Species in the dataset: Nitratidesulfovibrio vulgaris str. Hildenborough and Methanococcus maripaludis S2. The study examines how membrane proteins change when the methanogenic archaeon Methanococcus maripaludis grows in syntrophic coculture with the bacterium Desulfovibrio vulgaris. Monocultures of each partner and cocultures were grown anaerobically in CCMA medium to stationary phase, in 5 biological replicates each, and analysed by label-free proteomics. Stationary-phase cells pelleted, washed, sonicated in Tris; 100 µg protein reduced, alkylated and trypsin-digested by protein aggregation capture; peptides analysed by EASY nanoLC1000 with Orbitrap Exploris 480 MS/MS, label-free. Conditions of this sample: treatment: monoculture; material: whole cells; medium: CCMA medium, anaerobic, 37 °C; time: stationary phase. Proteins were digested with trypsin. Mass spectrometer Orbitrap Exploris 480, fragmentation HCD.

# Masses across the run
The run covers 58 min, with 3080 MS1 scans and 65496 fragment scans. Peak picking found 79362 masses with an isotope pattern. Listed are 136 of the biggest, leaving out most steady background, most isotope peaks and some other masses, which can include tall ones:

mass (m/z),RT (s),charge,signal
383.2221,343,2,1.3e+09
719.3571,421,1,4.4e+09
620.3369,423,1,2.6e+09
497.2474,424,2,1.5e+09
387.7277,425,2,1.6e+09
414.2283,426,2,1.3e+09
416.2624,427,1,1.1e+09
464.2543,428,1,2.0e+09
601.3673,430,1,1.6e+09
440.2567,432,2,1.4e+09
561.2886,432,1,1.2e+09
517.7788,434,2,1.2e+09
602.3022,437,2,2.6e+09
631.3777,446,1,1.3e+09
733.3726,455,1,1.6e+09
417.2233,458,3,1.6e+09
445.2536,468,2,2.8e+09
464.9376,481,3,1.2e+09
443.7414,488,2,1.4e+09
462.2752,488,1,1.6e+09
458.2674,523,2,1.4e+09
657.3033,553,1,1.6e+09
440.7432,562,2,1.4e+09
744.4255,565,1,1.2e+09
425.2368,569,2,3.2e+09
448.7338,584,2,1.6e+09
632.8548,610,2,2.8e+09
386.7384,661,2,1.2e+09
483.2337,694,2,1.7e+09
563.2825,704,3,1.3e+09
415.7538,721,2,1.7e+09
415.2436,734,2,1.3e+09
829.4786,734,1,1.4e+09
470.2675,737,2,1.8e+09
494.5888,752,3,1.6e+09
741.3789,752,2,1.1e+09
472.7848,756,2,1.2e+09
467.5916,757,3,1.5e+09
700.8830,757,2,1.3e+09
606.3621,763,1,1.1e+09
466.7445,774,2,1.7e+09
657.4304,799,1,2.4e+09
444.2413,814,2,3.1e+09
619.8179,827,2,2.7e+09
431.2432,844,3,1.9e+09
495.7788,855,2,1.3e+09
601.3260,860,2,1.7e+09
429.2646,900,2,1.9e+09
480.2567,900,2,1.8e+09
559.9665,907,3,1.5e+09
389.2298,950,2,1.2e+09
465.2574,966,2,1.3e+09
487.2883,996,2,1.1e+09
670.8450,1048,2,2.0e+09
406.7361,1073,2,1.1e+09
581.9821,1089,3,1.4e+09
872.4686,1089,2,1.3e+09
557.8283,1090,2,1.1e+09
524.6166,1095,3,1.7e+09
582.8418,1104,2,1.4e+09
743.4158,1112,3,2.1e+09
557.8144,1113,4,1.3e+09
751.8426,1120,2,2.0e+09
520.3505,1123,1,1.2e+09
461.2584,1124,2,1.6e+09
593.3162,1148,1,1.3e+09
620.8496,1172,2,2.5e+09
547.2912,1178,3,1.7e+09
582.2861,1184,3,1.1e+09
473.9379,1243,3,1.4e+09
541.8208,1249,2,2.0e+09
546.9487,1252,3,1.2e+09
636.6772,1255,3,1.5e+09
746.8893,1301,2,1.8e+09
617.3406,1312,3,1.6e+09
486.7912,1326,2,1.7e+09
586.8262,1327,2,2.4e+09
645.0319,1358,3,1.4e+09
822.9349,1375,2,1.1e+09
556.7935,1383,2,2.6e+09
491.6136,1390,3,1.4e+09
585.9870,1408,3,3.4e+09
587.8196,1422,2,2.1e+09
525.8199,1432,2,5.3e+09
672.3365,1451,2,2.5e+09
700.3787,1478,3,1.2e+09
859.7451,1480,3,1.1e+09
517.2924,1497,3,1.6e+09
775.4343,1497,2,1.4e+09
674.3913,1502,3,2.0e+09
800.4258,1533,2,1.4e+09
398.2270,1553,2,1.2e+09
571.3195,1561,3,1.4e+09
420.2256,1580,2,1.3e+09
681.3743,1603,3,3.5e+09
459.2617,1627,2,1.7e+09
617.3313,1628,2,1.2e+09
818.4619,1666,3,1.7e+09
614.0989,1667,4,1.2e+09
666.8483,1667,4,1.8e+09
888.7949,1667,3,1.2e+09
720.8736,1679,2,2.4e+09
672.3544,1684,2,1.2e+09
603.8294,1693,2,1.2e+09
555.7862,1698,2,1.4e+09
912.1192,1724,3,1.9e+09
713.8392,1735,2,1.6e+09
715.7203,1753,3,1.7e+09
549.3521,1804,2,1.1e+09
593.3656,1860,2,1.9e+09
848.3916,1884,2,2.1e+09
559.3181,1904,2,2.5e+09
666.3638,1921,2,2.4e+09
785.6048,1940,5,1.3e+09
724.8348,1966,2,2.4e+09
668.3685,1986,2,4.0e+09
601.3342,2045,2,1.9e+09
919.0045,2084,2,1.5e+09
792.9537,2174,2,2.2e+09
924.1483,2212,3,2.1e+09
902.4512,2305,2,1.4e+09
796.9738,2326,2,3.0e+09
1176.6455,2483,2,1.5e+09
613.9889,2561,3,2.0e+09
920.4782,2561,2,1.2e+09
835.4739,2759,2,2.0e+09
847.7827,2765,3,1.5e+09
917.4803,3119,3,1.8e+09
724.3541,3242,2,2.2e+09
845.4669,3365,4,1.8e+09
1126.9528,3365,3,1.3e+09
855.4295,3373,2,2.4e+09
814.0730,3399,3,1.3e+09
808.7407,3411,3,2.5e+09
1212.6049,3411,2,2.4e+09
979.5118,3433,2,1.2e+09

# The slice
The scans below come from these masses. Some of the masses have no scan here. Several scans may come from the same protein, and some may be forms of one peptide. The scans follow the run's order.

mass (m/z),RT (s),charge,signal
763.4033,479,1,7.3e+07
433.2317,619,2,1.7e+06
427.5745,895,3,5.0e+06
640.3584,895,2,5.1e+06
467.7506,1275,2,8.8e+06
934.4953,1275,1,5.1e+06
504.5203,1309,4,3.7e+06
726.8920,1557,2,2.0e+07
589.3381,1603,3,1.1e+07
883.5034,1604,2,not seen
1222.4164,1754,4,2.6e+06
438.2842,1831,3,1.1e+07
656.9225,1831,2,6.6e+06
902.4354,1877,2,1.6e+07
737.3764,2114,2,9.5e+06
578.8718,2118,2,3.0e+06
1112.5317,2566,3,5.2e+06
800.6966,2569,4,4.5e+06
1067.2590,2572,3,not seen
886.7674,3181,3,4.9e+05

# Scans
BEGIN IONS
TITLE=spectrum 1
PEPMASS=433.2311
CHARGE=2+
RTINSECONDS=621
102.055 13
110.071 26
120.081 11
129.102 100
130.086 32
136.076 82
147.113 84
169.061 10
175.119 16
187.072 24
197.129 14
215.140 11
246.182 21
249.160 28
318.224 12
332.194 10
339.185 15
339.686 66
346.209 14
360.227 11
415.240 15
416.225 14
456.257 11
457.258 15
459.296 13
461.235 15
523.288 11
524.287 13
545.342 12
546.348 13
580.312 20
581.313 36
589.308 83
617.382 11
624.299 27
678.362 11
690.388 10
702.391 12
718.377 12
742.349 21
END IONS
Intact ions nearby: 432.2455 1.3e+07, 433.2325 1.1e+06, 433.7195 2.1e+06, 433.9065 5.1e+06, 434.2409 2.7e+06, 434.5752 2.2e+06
Putative peptide: EGVSKAM[Oxidation]K (low, 55%)
Ion assignments: 147.11 -> y1+, 580.31 -> y5+, 187.07 -> b2+, 129.10 -> y1-H2O+, 130.09 -> y1-NH3+, 169.06 -> b2-H2O+, 102.06 -> a1+

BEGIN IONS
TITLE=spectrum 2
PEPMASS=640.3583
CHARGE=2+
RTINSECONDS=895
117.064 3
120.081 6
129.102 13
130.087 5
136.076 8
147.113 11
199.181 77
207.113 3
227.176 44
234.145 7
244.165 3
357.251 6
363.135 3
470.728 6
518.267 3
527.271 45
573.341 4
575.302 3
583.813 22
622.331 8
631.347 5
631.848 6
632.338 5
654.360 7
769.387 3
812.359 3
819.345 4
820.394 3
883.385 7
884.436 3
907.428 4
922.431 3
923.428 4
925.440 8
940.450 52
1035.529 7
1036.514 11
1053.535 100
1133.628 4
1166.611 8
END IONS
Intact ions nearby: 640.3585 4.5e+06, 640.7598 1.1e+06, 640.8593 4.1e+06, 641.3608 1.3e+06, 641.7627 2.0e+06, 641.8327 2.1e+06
Putative peptide: IILGNDRYTSK (very high, 99%)
Ion assignments: 147.11 -> y1+, 234.15 -> y2+, 654.36 -> y5+, 769.39 -> y6+, 940.45 -> y8+, 470.73 -> y8++, 1053.54 -> y9+, 527.27 -> y9++, 1166.61 -> y10+, 583.81 -> y10++, 227.18 -> b2+, 129.10 -> y1-H2O+, 130.09 -> y1-NH3+, 922.43 -> y8-H2O+, 923.43 -> y8-NH3+, 1035.53 -> y9-H2O+, 1036.51 -> y9-NH3+, 518.27 -> y9-H2O++, 575.30 -> y10-NH3++, 199.18 -> a2+, 631.35 -> parent-H2O++, 631.85 -> parent-NH3++, 136.08 -> Y immonium

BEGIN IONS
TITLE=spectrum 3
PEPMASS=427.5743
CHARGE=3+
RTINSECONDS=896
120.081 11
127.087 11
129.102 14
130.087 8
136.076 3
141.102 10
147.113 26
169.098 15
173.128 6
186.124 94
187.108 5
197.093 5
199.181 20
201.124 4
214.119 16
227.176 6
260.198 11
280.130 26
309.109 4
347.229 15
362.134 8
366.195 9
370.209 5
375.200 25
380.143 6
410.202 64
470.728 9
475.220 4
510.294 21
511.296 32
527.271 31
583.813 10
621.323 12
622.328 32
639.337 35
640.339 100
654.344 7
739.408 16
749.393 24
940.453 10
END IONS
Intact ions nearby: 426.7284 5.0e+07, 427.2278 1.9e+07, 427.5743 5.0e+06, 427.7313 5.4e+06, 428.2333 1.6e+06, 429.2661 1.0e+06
Putative peptide: IILGNDRYTSK isolated at M+1 (very high, 99%)
Ion assignments: 147.11 -> y1+, 940.45 -> y8+, 470.73 -> y8++, 527.27 -> y9++, 583.81 -> y10++, 227.18 -> b2+, 129.10 -> y1-H2O+, 130.09 -> y1-NH3+, 199.18 -> a2+, 136.08 -> Y immonium

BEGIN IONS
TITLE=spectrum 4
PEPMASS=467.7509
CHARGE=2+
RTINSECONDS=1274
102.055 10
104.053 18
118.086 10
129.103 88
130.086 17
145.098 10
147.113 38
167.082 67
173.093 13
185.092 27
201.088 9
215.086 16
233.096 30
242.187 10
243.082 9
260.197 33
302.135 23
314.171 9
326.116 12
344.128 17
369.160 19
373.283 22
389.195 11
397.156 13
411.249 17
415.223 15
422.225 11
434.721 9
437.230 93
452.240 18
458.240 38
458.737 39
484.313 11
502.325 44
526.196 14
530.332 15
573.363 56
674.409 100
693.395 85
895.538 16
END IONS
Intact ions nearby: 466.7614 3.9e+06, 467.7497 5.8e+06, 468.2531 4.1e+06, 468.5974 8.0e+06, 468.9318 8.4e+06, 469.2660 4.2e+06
Putative peptide: EMTAEILK (very high, 99%)
Ion assignments: 147.11 -> y1+, 260.20 -> y2+, 373.28 -> y3+, 502.33 -> y4+, 573.36 -> y5+, 674.41 -> y6+, 129.10 -> y1-H2O+, 130.09 -> y1-NH3+, 242.19 -> y2-H2O+, 484.31 -> y4-H2O+, 243.08 -> b2-H2O+, 344.13 -> b3-H2O+, 102.06 -> a1+, 233.10 -> a2+, 302.14 -> internal-TAE, 314.17 -> internal-AEI, 415.22 -> internal-TAEI, 104.05 -> M immonium

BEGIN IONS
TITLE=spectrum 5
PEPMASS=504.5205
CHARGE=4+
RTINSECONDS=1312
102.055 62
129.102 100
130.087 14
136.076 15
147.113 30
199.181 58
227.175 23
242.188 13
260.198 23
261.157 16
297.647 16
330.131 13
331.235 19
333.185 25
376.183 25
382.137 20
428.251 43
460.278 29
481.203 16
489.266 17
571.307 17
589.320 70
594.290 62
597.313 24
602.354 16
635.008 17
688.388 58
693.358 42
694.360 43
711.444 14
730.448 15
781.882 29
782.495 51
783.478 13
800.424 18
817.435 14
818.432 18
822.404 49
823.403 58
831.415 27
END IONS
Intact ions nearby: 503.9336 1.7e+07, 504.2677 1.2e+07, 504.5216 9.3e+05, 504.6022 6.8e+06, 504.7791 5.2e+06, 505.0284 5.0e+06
Putative peptide: KLGEIVAM[Oxidation]TGDGVNDAPALK (high, 85%)
Ion assignments: 147.11 -> y1+, 260.20 -> y2+, 331.24 -> y3+, 242.19 -> b2+, 428.25 -> b4+, 711.44 -> b7+, 129.10 -> y1-H2O+, 130.09 -> y1-NH3+, 102.06 -> E immonium
Another precursor seems to contribute: IVHEDVEVEEALK, 3+, precursor 503.93. Ions: 460.28 -> y4+, 589.32 -> y5+, 594.29 -> b5+, 688.39 -> y6+, 693.36 -> b6+, 817.44 -> y7+, 822.40 -> b7+

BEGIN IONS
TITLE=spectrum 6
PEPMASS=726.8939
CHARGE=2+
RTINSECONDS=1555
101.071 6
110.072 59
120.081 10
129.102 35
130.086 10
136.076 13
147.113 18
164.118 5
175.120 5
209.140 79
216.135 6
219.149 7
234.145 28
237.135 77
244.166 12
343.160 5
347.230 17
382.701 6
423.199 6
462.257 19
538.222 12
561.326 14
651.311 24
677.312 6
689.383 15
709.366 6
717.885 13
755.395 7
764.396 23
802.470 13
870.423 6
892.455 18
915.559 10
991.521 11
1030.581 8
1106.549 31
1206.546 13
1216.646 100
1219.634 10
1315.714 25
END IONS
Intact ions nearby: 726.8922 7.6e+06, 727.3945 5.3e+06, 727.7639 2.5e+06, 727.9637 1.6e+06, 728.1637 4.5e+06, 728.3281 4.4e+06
Putative peptide: HVGEDIIQVDLSK (low, 50%) / HVGEDLIQVDLSK (low, 50%)
I/L variants: identical fragment masses.
Ion assignments, taking the likeliest candidate: 147.11 -> y1+, 234.15 -> y2+, 347.23 -> y3+, 462.26 -> y4+, 561.33 -> y5+, 689.38 -> y6+, 802.47 -> y7+, 915.56 -> y8+, 1030.58 -> y9+, 1216.65 -> y11+, 1315.71 -> y12+, 237.14 -> b2+, 423.20 -> b4+, 538.22 -> b5+, 651.31 -> b6+, 764.40 -> b7+, 382.70 -> b7++, 892.46 -> b8+, 991.52 -> b9+, 1106.55 -> b10+, 1219.63 -> b11+, 129.10 -> y1-H2O+, 130.09 -> y1-NH3+, 216.14 -> y2-H2O+, 209.14 -> a2+, 717.89 -> parent-H2O++, 343.16 -> internal-QVD, 101.07 -> Q immonium, 110.07 -> H immonium

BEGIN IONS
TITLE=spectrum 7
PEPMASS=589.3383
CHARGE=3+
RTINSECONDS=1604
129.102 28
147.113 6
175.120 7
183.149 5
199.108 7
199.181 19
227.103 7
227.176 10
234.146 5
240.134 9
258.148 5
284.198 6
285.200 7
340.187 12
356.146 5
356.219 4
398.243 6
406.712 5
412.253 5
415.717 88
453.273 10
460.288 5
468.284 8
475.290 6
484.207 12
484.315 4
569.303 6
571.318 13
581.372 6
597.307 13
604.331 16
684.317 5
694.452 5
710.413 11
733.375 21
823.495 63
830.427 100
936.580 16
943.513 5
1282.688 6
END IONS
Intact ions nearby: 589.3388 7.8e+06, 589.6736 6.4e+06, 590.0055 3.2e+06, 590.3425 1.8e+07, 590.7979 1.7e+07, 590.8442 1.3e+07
Putative peptide: LLEKPIEIPEEQLSK (very high, 99%)
Ion assignments: 147.11 -> y1+, 234.15 -> y2+, 475.29 -> y4+, 604.33 -> y5+, 733.38 -> y6+, 830.43 -> y7+, 415.72 -> y7++, 943.51 -> y8+, 1282.69 -> y11+, 227.18 -> b2+, 356.22 -> b3+, 484.32 -> b4+, 581.37 -> b5+, 694.45 -> b6+, 823.50 -> b7+, 412.25 -> b7++, 936.58 -> b8+, 129.10 -> y1-H2O+, 406.71 -> y7-H2O++, 199.18 -> a2+, 199.11 -> internal-PE-CO, 227.10 -> internal-PE, 240.13 -> internal-EK-H2O, 258.15 -> internal-EK, 340.19 -> internal-PIE, 356.15 -> internal-PEE, 453.27 -> internal-PIEI, 468.28 -> internal-LEKP, 484.21 -> internal-PEEQ, 684.32 -> internal-PEEQLS

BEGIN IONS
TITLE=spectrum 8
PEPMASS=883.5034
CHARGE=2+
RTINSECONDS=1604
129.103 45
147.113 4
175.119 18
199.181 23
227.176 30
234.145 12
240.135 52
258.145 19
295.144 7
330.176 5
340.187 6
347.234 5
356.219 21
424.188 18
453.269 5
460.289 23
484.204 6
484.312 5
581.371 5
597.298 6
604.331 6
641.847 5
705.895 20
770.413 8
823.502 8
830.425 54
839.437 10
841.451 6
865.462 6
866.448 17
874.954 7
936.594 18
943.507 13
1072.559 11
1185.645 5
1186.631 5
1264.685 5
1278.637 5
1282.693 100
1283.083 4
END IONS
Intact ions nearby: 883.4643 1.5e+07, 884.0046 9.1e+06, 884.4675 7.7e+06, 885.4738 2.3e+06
Same neutral mass as scan 7, in a different charge state and at about the same time. Recurring here: scan 7's b7+, b8+, y1+, y2+, y5+, y7+, y8+ and y11+.
Putative peptide: LLEKPIEIPEEQLSK (very high, 99%)
Ion assignments: 147.11 -> y1+, 234.15 -> y2+, 347.23 -> y3+, 604.33 -> y5+, 830.43 -> y7+, 943.51 -> y8+, 1072.56 -> y9+, 1185.65 -> y10+, 1282.69 -> y11+, 641.85 -> y11++, 705.90 -> y12++, 770.41 -> y13++, 227.18 -> b2+, 356.22 -> b3+, 484.31 -> b4+, 581.37 -> b5+, 823.50 -> b7+, 936.59 -> b8+, 129.10 -> y1-H2O+, 1264.69 -> y11-H2O+, 199.18 -> a2+, 240.14 -> internal-EK-H2O, 258.15 -> internal-EK, 340.19 -> internal-PIE, 453.27 -> internal-PIEI, 484.20 -> internal-PEEQ

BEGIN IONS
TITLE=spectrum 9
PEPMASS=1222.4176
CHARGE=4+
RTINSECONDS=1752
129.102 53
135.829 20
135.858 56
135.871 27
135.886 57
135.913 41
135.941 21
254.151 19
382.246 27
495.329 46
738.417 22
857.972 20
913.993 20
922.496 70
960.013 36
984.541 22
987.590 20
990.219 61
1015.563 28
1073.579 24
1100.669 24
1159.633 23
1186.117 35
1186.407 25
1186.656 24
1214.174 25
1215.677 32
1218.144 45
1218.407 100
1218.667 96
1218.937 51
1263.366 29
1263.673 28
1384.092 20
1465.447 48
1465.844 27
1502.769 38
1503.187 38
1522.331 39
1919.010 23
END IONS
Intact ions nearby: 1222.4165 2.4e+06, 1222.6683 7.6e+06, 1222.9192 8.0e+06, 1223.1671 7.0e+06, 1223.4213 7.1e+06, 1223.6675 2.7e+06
Putative peptide: no confident match

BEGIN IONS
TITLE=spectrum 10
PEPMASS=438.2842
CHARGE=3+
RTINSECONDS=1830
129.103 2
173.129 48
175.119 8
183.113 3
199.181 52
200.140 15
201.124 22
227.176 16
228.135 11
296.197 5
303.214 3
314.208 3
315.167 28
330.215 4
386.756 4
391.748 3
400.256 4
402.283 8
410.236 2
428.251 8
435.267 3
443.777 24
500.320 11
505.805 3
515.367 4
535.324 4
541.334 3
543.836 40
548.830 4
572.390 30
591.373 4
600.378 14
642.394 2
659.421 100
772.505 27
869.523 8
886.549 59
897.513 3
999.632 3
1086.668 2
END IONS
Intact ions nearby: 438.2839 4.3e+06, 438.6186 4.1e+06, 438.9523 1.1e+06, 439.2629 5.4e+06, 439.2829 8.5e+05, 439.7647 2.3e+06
Putative peptide: ILSINISGIVKR (very high, 99%)
Ion assignments: 175.12 -> y1+, 303.21 -> y2+, 402.28 -> y3+, 515.37 -> y4+, 572.39 -> y5+, 659.42 -> y6+, 330.22 -> y6++, 772.51 -> y7+, 386.76 -> y7++, 886.55 -> y8+, 443.78 -> y8++, 999.63 -> y9+, 500.32 -> y9++, 1086.67 -> y10+, 543.84 -> y10++, 600.38 -> y11++, 227.18 -> b2+, 314.21 -> b3+, 541.33 -> b5+, 642.39 -> y6-NH3+, 869.52 -> y8-NH3+, 435.27 -> y8-NH3++, 535.32 -> y10-NH3++, 591.37 -> y11-H2O++, 296.20 -> b3-H2O+, 199.18 -> a2+, 173.13 -> internal-LS-CO, 183.11 -> internal-LS-H2O, 200.14 -> internal-IN-CO, 201.12 -> internal-LS, 228.14 -> internal-IN, 315.17 -> internal-SIN, 428.25 -> internal-LSIN

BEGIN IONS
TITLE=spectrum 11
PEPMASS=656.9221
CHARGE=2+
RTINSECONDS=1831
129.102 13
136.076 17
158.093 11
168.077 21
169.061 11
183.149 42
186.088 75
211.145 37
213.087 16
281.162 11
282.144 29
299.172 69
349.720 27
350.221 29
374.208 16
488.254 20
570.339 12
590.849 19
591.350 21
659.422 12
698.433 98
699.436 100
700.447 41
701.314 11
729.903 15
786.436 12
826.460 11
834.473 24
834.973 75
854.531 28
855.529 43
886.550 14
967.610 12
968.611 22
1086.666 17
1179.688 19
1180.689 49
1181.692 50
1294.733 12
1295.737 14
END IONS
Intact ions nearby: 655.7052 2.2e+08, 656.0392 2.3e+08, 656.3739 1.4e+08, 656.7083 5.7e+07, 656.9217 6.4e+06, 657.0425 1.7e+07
The same neutral mass as scan 10, at another charge and at about the same time. Shared peaks include scan 10's y6+, y8+ and y10+.
Putative peptide: ILSINISGIVKR (high, 90%)
Ion assignments: 659.42 -> y6+, 886.55 -> y8+, 1086.67 -> y10+, 158.09 -> y1-NH3+
Another precursor seems to contribute: QGIPLYNPDIGVPLGQRK, 3+, precursor 655.70. Ions: 186.09 -> b2+, 299.17 -> b3+, 698.43 -> y6+, 967.61 -> y9+, 1179.69 -> y11+

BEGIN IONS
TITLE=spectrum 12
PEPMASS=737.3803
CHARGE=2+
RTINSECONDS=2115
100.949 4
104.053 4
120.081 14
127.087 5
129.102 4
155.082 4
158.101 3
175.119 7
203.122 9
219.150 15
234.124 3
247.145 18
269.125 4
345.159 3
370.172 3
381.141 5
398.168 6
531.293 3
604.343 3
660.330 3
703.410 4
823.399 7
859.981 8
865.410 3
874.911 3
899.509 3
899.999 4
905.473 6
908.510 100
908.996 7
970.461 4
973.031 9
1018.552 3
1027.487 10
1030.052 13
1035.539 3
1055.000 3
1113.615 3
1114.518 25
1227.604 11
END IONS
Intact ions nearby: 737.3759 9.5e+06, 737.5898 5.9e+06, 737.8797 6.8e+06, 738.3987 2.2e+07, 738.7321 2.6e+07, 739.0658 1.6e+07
Putative peptide: VFISGFYENLER (high, 90%)
Ion assignments: 175.12 -> y1+, 531.29 -> y4+, 660.33 -> y5+, 823.40 -> y6+, 970.46 -> y7+, 1027.49 -> y8+, 1114.52 -> y9+, 1227.60 -> y10+, 247.15 -> b2+, 219.15 -> a2+, 120.08 -> F immonium

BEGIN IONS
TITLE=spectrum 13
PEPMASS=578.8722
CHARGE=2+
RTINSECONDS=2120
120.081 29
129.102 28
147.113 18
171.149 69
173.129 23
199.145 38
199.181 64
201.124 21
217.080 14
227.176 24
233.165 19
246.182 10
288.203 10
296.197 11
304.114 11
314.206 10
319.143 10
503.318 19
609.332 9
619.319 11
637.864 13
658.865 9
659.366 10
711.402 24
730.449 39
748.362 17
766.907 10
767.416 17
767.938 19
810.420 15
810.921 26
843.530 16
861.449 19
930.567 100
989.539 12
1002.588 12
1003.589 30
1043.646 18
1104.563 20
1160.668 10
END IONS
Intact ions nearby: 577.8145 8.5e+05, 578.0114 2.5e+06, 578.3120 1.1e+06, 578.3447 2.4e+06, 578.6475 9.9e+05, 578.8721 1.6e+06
Relative to scan 11, this peptide measures about 156.10 Da lighter. Moved by the same mass: that scan's y6+ to 503.32 (y5+ here), y8+ to 730.45 (y7+ here), y10+ to 930.57 (y9+ here).
Putative peptide: ILSINISGIVK (very high, 99%)
Ion assignments: 147.11 -> y1+, 246.18 -> y2+, 503.32 -> y5+, 730.45 -> y7+, 843.53 -> y8+, 930.57 -> y9+, 1043.65 -> y10+, 227.18 -> b2+, 314.21 -> b3+, 129.10 -> y1-H2O+, 296.20 -> b3-H2O+, 199.18 -> a2+

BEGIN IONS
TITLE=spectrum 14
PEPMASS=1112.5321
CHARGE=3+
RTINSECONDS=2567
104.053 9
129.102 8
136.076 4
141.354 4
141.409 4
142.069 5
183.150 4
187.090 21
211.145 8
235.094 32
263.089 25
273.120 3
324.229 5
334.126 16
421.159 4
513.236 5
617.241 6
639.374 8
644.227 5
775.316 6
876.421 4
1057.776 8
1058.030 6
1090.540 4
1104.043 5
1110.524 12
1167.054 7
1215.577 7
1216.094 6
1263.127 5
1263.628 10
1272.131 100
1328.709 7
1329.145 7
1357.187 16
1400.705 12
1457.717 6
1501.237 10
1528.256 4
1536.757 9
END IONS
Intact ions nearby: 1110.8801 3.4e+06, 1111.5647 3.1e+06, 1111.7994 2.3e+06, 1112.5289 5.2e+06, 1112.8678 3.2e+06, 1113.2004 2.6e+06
Putative peptide: no reliable match

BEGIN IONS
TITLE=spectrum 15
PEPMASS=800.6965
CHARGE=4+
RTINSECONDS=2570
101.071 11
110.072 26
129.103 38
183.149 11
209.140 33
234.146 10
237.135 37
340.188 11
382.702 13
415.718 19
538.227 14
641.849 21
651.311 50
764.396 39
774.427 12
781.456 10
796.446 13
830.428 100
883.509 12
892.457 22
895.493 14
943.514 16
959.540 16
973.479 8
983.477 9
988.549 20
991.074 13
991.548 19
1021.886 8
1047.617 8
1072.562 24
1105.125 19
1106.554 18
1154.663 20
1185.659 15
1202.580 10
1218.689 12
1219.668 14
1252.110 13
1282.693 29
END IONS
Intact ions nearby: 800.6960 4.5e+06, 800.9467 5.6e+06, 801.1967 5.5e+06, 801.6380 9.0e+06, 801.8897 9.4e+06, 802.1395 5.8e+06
Putative peptide: HVGEDIIQVDLSKLLEKPIEIPEEQLSK (low, 50%) / HVGEDLIQVDLSKLLEKPIEIPEEQLSK (low, 50%)
I/L variants: identical fragment masses.
Ion assignments, taking the likeliest candidate: 234.15 -> y2+, 830.43 -> y7+, 415.72 -> y7++, 943.51 -> y8+, 1072.56 -> y9+, 1282.69 -> y11+, 641.85 -> y11++, 883.51 -> y15++, 991.07 -> y17++, 1047.62 -> y18++, 1105.13 -> y19++, 1154.66 -> y20++, 1218.69 -> y21++, 988.55 -> y26+++, 237.14 -> b2+, 538.23 -> b5+, 651.31 -> b6+, 764.40 -> b7+, 382.70 -> b7++, 892.46 -> b8+, 1106.55 -> b10+, 774.43 -> b14++, 895.49 -> b16++, 959.54 -> b17++, 129.10 -> y1-H2O+, 209.14 -> a2+, 796.45 -> parent-NH3++++, 340.19 -> internal-PIE, 101.07 -> Q immonium, 110.07 -> H immonium

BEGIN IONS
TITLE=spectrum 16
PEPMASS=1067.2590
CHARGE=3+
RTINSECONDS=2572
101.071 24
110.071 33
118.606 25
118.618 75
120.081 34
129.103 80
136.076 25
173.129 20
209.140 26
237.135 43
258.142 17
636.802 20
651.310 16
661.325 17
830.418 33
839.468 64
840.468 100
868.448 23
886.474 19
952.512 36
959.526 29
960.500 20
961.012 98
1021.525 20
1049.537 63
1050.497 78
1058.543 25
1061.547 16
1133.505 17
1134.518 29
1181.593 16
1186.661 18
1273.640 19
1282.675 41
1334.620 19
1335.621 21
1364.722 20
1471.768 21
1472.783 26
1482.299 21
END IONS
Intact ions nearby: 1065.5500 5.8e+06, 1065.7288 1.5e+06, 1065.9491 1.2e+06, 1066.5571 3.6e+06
Putative peptide: HVGEDIIQVDLSKLLEKPIEIPEEQLSK (very low, 30%) / HVGEDLIQVDLSKLLEKPIEIPEEQLSK (very low, 30%)
I/L variants: identical fragment masses.
Ion assignments, taking the likeliest candidate: 830.42 -> y7+, 1282.68 -> y11+, 1482.30 -> y26++, 237.14 -> b2+, 651.31 -> b6+, 959.53 -> b17++, 129.10 -> y1-H2O+, 886.47 -> b16-H2O++, 209.14 -> a2+, 101.07 -> Q immonium, 110.07 -> H immonium

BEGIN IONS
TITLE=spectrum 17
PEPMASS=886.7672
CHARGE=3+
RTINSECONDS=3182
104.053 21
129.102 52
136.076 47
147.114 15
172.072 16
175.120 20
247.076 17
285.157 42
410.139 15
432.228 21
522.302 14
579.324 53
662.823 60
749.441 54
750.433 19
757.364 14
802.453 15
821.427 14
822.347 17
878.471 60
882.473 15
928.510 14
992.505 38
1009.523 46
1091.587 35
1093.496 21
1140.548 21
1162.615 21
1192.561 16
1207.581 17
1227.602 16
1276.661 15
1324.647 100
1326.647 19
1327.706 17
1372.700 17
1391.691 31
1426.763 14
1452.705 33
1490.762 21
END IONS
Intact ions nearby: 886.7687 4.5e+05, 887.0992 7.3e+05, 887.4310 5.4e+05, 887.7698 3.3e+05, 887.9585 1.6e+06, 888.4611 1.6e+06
Putative peptide: no confident match

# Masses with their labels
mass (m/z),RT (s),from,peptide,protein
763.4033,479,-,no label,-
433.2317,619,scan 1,EGVSKAM[Oxidation]K (uncertain),"Cation transport ATPase (Q6LZV3), if the peptide is right"
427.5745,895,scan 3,IILGNDRYTSK isolated at M+1,ehbL
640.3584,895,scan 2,IILGNDRYTSK,ehbL
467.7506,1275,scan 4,EMTAEILK,ehbL
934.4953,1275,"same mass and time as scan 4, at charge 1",EMTAEILK,ehbL
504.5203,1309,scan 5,KLGEIVAM[Oxidation]TGDGVNDAPALK,Cation transport ATPase (Q6LZV3)
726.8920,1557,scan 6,HVGEDIIQVDLSK (I or L uncertain),ehbL
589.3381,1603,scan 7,LLEKPIEIPEEQLSK,ehbL
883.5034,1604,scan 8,LLEKPIEIPEEQLSK,ehbL
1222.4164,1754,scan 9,no label,-
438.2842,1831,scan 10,ILSINISGIVKR,ehbL
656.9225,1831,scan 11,ILSINISGIVKR,ehbL
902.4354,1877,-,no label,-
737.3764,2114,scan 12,VFISGFYENLER,ehbL
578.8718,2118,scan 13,ILSINISGIVK,ehbL
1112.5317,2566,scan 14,no label,-
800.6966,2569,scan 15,HVGEDIIQVDLSKLLEKPIEIPEEQLSK (I or L uncertain),ehbL
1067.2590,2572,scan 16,HVGEDIIQVDLSKLLEKPIEIPEEQLSK (only a guess),"ehbL, if the peptide is right"
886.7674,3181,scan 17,no label,-

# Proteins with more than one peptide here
- Scans 2, 3, 4, 6, 7, 8, 10, 11, 12, 13 and 15: 8 peptides of Ferredoxin (ehbL, Q6LWT3). These scans cover residues 9-39, 120-147 and 151-162 of its 170 residues. Scan 16 may belong here too.